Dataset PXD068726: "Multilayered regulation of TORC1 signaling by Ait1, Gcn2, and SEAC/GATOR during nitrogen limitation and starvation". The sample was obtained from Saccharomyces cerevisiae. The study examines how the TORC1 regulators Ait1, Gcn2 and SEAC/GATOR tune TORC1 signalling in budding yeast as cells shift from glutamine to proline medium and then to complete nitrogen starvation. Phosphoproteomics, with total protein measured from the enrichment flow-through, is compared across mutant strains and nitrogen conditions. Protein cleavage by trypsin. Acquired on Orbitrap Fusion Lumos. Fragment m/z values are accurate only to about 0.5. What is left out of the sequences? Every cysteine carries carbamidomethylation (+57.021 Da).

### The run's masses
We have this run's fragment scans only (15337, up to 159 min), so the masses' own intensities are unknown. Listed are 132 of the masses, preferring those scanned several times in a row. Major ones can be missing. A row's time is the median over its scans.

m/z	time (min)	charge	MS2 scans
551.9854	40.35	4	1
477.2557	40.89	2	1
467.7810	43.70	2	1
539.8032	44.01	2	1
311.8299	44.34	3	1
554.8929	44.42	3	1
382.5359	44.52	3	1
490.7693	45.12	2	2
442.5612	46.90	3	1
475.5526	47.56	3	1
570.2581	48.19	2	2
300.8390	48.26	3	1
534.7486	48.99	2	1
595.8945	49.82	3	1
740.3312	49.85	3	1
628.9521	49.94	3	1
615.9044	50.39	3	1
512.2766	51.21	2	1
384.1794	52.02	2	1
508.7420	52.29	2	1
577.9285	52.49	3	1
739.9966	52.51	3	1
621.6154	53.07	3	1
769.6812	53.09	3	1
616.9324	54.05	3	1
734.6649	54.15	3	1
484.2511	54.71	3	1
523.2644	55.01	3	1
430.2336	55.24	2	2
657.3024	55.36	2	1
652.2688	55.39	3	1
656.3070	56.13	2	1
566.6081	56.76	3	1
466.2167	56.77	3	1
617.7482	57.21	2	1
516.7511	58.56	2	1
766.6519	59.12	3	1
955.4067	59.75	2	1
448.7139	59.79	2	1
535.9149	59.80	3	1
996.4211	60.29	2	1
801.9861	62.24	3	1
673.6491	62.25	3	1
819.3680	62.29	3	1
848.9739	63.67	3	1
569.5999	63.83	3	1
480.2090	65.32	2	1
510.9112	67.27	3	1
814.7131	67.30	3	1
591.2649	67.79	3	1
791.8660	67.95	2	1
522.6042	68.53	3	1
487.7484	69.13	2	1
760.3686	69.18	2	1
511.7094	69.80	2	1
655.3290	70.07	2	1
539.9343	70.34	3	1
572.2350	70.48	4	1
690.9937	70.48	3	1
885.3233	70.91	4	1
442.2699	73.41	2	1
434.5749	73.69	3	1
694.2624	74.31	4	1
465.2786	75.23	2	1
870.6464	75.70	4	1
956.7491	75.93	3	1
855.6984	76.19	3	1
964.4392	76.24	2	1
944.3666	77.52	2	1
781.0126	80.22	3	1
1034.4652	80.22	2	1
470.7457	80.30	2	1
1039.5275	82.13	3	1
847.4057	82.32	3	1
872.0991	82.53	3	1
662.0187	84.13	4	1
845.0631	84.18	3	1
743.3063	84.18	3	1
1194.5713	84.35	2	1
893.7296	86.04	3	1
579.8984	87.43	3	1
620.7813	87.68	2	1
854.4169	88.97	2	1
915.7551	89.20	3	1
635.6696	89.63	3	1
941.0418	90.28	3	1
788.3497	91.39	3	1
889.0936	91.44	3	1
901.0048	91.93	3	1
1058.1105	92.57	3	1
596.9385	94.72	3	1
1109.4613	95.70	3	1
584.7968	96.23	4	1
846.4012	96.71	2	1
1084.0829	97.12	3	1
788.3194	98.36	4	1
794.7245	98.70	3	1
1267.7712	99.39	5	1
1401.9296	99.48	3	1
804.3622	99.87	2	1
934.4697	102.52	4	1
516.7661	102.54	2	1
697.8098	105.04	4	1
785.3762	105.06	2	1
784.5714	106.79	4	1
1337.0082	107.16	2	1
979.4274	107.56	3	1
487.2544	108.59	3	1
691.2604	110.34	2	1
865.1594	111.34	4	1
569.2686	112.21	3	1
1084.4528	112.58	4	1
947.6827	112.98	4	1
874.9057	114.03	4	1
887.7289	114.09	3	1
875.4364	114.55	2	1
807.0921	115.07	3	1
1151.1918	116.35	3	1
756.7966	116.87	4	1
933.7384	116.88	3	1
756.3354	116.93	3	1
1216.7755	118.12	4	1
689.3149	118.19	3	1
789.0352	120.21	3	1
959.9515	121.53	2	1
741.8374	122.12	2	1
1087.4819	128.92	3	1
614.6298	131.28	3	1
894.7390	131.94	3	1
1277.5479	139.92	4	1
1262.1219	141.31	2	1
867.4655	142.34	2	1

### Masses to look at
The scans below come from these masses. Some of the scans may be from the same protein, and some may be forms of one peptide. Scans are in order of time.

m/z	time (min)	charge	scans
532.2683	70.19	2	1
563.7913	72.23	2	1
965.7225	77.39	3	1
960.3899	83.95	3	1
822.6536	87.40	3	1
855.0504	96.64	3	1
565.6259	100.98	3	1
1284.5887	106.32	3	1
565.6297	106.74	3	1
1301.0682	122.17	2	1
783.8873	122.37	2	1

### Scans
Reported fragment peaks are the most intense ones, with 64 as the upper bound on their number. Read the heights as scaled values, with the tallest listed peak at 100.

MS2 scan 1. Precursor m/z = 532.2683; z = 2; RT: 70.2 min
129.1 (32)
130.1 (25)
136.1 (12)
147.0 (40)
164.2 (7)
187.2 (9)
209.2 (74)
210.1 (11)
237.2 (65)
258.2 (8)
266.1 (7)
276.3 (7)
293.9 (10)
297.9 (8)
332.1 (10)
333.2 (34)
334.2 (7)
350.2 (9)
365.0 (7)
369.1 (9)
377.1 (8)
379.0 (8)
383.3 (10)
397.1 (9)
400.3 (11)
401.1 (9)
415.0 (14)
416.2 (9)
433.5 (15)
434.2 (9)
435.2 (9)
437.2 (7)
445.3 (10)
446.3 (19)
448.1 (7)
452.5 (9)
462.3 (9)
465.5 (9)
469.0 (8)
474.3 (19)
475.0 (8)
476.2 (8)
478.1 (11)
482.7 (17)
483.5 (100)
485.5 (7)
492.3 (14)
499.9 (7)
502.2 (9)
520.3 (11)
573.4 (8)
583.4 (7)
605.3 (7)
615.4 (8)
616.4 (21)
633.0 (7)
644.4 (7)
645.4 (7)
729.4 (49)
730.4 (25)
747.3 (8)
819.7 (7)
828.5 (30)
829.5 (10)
Ions assigned:
129.1  y1-H2O
147.0  y1
209.2  a2
237.2  b2
276.3  y2
333.2  y3
350.2  b3
446.3  y4
483.5  prec-H3PO4(2+)
520.3  b5-H3PO4
616.4  y6-H3PO4
729.4  y7-H3PO4
730.4  y7-H3PO4+i
819.7  b8-H3PO4
828.5  y8-H3PO4
829.5  y8-H3PO4+i
Potential peptides:
1. HVLT(ph)SIGEK [85%]
2. HVLTS(ph)IGEK [10%]
Localization is not certain.
Protein: Calmodulin (CMD1, P06787)

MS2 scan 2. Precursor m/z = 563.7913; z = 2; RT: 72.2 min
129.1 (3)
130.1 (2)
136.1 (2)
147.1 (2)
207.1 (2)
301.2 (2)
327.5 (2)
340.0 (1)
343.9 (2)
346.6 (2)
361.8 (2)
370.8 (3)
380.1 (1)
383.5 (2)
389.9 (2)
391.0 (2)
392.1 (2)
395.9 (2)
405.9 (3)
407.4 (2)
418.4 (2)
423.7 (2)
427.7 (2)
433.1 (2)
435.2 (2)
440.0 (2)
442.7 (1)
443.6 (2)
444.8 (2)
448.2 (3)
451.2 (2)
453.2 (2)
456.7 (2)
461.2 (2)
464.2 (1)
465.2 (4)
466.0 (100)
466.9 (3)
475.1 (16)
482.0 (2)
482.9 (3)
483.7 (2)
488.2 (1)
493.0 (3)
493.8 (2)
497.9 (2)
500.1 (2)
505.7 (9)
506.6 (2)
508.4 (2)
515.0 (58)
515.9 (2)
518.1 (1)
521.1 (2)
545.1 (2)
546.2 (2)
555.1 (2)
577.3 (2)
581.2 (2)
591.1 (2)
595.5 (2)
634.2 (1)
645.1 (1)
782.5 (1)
Ions assigned: no assignments
Potential peptides: no peptide assigned

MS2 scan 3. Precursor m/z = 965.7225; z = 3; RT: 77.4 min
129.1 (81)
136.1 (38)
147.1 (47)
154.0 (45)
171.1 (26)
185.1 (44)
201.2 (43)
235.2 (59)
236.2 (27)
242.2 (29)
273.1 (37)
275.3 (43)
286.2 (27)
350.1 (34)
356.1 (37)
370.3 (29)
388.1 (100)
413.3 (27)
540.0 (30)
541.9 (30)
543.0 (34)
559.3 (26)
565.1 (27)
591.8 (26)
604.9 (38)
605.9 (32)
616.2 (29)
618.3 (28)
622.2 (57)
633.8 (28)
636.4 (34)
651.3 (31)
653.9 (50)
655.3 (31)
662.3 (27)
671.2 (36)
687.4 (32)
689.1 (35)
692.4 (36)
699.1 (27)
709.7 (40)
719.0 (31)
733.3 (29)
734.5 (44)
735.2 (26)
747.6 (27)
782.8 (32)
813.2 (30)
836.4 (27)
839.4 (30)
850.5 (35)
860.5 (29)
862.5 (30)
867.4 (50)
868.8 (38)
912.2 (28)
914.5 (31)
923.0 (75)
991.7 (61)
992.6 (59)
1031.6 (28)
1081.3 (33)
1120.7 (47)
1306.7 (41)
Ions assigned:
129.1  y1-H2O
147.1  y1
235.2  b2
275.3  y2
350.1  b3
370.3  y3-H2O
388.1  y3
618.3  y5
622.2  b6
733.3  y6
735.2  b7
782.8  y20(3+)
839.4  b16-H3PO4(2+)
862.5  y7
991.7  y8
1081.3  y18(2+)
1120.7  y9
1306.7  y11
Potential peptides:
1. SM(ox)DSNAIAEEQDS(ph)DDAEEEDETLKK [99%]
Protein: Serine/threonine-protein kinase ATG1 (ATG1, P53104)

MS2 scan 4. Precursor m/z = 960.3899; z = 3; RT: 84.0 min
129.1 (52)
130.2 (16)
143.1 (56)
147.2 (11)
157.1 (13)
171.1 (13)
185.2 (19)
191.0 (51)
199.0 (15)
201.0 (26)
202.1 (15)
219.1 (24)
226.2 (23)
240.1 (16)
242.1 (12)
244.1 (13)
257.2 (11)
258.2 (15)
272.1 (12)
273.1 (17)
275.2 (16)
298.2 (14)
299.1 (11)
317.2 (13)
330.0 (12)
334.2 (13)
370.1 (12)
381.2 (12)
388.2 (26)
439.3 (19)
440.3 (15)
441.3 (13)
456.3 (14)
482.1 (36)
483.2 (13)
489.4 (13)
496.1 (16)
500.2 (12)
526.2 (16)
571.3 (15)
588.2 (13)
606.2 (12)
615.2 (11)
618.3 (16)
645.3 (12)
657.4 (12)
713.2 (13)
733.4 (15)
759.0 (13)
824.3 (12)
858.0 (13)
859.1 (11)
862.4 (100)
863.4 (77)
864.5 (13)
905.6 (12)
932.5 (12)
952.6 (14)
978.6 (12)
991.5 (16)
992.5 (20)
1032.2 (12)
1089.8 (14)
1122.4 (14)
Relative to scan 3, the neutral mass is about 16.00 Da lighter. Shared peaks include scan 3's y1, y2, y3, y5, y6, y7 and y8. Moved by the same mass: scan 3's b2 to 219.1, b3 to 334.2, b6 to 606.2.
Ions assigned:
129.1  y1-H2O
147.2  y1
191.0  a2
201.0  b2-H2O
219.1  b2
257.2  y2-H2O
275.2  y2
334.2  b3
370.1  y3-H2O
388.2  y3
489.4  y4
588.2  b6-H2O
606.2  b6
618.3  y5
733.4  y6
862.4  y7
991.5  y8
Potential peptides:
1. SMDSNAIAEEQDS(ph)DDAEEEDETLKK [90%]
2. SMDS(ph)NAIAEEQDSDDAEEEDETLKK [10%]
Localization is not certain.
Protein: Serine/threonine-protein kinase ATG1 (ATG1, P53104)

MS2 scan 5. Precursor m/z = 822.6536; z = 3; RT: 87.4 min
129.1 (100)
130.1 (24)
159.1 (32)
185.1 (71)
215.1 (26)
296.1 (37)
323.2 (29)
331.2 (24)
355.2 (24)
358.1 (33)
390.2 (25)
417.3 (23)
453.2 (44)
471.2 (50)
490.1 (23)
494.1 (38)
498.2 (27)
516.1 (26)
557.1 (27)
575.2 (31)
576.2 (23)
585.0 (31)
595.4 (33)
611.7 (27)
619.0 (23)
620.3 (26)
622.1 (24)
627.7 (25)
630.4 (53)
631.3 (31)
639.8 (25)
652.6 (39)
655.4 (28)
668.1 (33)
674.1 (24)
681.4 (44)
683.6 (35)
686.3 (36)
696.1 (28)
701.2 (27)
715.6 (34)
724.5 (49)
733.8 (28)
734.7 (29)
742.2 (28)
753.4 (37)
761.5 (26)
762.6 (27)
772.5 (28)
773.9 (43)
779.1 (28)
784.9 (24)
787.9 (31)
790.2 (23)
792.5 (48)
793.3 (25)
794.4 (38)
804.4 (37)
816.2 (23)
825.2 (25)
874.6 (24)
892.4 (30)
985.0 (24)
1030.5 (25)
Ions assigned:
129.1  y1-H2O
358.1  b3
390.2  y3
453.2  b4-H2O
471.2  b4
490.1  y8(2+)
611.7  b11-H3PO4(2+)
681.4  b6
787.9  b13(2+)
790.2  prec-H3PO4(3+)
892.4  y7
Potential peptides:
1. DNKLPLS(ph)NENDS(ph)SDEEENEK [40%]
2. DNKLPLS(ph)NENDSS(ph)DEEENEK [35%]
3. DNKLPLSNENDS(ph)S(ph)DEEENEK [10%]
Localization is not certain.
Protein: Periodic tryptophan protein 2 (PWP2, P25635)

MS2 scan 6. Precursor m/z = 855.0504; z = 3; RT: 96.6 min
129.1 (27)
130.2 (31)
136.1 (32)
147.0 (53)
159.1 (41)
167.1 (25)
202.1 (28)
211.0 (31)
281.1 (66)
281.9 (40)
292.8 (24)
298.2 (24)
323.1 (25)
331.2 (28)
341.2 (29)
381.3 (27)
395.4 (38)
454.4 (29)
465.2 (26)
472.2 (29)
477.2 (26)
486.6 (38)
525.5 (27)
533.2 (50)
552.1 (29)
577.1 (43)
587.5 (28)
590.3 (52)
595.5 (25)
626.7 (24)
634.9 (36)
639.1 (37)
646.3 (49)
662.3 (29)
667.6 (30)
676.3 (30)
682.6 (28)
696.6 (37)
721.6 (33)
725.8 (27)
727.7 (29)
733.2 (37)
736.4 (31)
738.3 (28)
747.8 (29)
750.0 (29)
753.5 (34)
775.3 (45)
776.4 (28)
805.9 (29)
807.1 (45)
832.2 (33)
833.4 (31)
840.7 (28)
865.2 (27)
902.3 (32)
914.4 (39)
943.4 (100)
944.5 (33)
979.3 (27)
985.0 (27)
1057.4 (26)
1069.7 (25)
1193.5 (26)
Ions assigned:
129.1  y1-H2O
147.0  y1
281.1  b3-H3PO4
331.2  y3
472.2  y9(2+)
533.2  y5
552.1  a5
587.5  b11(2+)
646.3  y6
696.6  b13(2+)
775.3  y7
776.4  y7+i
943.4  y9
944.5  y9+i
1057.4  y10
Potential peptides:
1. S(ph)PNSNLAGHQSM(ox)ADNPAELSDALK [90%]
2. SPNS(ph)NLAGHQSM(ox)ADNPAELSDALK [5%]
Localization is not certain.
Protein: Serine/threonine-protein kinase ATG1 (ATG1, P53104)

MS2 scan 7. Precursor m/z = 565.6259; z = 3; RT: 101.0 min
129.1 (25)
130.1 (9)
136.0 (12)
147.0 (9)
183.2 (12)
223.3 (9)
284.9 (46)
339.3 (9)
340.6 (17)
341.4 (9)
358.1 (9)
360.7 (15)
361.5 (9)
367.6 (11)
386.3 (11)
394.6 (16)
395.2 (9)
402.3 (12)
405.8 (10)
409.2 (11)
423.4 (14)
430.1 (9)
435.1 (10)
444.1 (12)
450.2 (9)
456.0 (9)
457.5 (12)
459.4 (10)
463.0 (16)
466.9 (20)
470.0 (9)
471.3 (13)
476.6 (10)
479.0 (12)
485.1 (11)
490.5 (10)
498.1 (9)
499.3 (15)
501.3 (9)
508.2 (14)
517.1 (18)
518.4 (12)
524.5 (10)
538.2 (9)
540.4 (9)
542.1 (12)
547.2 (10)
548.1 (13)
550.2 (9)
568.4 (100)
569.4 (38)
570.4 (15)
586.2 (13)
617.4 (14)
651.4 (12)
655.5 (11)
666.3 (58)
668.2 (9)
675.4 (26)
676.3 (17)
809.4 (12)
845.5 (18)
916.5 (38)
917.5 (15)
Ions assigned:
284.9  y5-H3PO4(2+)
358.1  y3-H3PO4
423.4  b9(2+)
456.0  y3
471.3  y4-H3PO4
568.4  y5-H3PO4
666.3  y5
675.4  b7
809.4  y8-H3PO4
845.5  b9
916.5  b10
917.5  b10+i
Potential peptides:
1. KSDSGTVLGAIPLNS(ph)R [90%]
Protein: AN1-type zinc finger protein TMC1 (TMC1, Q08422)

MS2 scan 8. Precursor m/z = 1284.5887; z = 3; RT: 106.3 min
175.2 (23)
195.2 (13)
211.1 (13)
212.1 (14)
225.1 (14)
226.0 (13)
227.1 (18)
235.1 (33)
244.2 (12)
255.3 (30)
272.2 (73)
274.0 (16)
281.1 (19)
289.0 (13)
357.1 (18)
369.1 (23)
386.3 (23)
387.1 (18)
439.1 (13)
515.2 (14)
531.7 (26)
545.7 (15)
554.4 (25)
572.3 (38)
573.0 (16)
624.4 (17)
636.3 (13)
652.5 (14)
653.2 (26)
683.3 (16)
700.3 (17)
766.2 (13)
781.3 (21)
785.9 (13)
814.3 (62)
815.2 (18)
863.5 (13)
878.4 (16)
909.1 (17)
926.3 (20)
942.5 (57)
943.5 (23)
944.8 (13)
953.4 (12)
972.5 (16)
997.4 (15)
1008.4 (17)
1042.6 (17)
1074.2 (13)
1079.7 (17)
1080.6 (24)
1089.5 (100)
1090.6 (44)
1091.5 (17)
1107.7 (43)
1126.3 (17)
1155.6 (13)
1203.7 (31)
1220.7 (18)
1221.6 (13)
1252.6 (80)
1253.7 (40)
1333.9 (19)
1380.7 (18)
Ions assigned:
175.2  y1
212.1  b4(2+)
235.1  b2
272.2  y2
386.3  y3
515.2  y4
554.4  b10(2+)
572.3  y5
624.4  a6
652.5  b6
683.3  y6-NH3
700.3  y6
814.3  y7
815.2  y7+i
926.3  b16(2+)
942.5  y8
943.5  y8+i
1008.4  b9
1089.5  y9
1090.6  y9+i
1107.7  b10
1220.7  b11
1221.6  b11+i
1252.6  y10
1253.7  y10+i
1380.7  y11
Potential peptides:
1. HPTSTQNQNVLLNEQFS(ph)PNNQQYFQNQGENPR [99%]
Protein: Serine/threonine-protein kinase ATG1 (ATG1, P53104)

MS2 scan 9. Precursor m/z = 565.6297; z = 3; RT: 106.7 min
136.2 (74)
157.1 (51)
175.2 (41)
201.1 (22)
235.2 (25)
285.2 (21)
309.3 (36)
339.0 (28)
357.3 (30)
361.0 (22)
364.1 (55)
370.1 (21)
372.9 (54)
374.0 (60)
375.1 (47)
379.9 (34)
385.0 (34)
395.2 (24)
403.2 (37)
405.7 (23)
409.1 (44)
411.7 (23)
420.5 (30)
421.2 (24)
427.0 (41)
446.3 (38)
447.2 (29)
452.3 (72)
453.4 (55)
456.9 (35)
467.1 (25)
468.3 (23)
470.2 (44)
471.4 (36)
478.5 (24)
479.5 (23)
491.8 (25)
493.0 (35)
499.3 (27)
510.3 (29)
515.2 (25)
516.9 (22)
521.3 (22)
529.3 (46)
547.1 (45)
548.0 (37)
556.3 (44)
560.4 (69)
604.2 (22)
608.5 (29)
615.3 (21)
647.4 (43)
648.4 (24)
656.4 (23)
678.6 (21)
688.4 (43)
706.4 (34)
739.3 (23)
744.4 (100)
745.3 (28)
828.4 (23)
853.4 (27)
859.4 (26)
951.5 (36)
Ions assigned:
157.1  y1-H2O
175.2  y1
357.3  b3
372.9  y7(2+)
446.3  y4
560.4  y5
647.4  y6
648.4  y6+i
706.4  b6-H2O
744.4  y7
745.3  y7+i
951.5  b8
Potential peptides:
1. RLSIS(ph)SLNPSNALSR [65%]
2. RLSISS(ph)LNPSNALSR [30%]
Localization is not certain.
Protein: Serine/threonine-protein kinase ATG1 (ATG1, P53104)

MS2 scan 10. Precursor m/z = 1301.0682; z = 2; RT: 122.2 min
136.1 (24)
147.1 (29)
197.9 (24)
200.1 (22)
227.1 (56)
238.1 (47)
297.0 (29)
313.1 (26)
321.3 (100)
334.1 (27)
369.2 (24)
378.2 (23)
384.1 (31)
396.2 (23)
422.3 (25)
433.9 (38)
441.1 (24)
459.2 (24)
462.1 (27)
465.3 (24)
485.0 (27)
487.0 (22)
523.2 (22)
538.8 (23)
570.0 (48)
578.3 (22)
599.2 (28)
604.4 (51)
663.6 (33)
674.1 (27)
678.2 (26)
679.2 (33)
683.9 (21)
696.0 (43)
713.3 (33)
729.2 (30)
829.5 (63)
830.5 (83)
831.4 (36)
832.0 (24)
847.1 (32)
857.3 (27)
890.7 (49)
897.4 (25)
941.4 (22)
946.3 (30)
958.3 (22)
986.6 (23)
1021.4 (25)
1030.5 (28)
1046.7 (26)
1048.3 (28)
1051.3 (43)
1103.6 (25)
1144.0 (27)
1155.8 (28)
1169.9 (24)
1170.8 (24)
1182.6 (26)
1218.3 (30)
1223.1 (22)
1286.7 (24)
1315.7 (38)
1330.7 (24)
Ions assigned:
136.1  Imm-Y
147.1  y1
321.3  y3
604.4  y6
729.2  a7
829.5  y9
941.4  b9-NH3
958.3  b9
1051.3  y21(2+)
Potential peptides:
1. DYYGNSGSNDTLSEST(ph)PGALGLSSK picked at isotope +1 [30%]
2. DYYGNSGSNDTLSES(ph)TPGALGLSSK picked at isotope +1 [10%]
3. DYYGNSGSNDTLS(ph)ESTPGALGLSSK picked at isotope +1 [10%]
4. anything else [50%]
Localization is not certain.
Protein: Retrograde regulation protein 1 (RTG1, P32607), if the peptide is right

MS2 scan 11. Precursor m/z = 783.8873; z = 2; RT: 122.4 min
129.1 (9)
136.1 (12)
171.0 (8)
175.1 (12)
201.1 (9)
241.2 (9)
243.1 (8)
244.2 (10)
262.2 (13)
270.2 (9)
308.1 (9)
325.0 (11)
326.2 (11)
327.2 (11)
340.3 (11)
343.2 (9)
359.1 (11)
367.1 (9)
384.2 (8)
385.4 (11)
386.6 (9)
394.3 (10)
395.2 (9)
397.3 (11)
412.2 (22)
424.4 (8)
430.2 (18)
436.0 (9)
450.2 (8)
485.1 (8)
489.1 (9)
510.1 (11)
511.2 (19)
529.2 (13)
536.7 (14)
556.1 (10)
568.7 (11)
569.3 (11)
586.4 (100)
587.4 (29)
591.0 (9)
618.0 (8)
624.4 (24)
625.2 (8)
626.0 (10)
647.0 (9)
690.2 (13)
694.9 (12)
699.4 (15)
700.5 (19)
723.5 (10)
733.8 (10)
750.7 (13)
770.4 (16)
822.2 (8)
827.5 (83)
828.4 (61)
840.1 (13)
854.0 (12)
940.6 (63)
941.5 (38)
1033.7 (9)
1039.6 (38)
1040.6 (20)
Ions assigned:
175.1  y1
244.2  y2-H2O
262.2  y2
359.1  y3-NH3
430.2  b5-H3PO4
510.1  b5-H2O
529.2  b6-H3PO4
569.3  y5-NH3
586.4  y5
587.4  y5+i
699.4  y6 or b8-H3PO4
700.5  y14(2+)
770.4  b9-H3PO4 or y7
827.5  y8
940.6  y9
941.5  y9+i
1039.6  y10
1040.6  y10+i
Potential peptides:
1. S(ph)DSGTVLGAIPLNSR [50%]
2. SDS(ph)GTVLGAIPLNSR [40%]
3. SDSGT(ph)VLGAIPLNSR [5%]
Localization is not certain.
Protein: AN1-type zinc finger protein TMC1 (TMC1, Q08422)

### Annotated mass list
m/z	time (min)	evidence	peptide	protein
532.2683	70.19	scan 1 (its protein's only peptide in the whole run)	HVLT(ph)SIGEK (site uncertain)	CMD1 (rests on one peptide)
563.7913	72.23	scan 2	unassigned	-
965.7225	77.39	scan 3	SM(ox)DSNAIAEEQDS(ph)DDAEEEDETLKK	ATG1
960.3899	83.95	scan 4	SMDSNAIAEEQDS(ph)DDAEEEDETLKK (site uncertain)	ATG1
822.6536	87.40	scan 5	DNKLPLS(ph)NENDS(ph)SDEEENEK (site uncertain)	PWP2
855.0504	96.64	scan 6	S(ph)PNSNLAGHQSM(ox)ADNPAELSDALK (site uncertain)	ATG1
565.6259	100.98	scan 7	KSDSGTVLGAIPLNS(ph)R	TMC1
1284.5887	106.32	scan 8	HPTSTQNQNVLLNEQFS(ph)PNNQQYFQNQGENPR	ATG1
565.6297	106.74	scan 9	RLSIS(ph)SLNPSNALSR (site uncertain)	ATG1
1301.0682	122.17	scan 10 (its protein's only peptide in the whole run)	DYYGNSGSNDTLSEST(ph)PGALGLSSK picked at isotope +1 (only a guess)	RTG1, if the peptide is right (rests on one peptide)
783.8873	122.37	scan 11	S(ph)DSGTVLGAIPLNSR (site uncertain)	TMC1

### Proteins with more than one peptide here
- Scans 3, 4, 6, 8 and 9: 4 peptides of Serine/threonine-protein kinase ATG1 (ATG1, P53104). These scans cover residues 365-388, 458-489, 513-527 and 635-659 of its 897 residues.
- Scans 7 and 11: 2 peptides of AN1-type zinc finger protein TMC1 (TMC1, Q08422). These scans cover residues 40-55 of its 150 residues.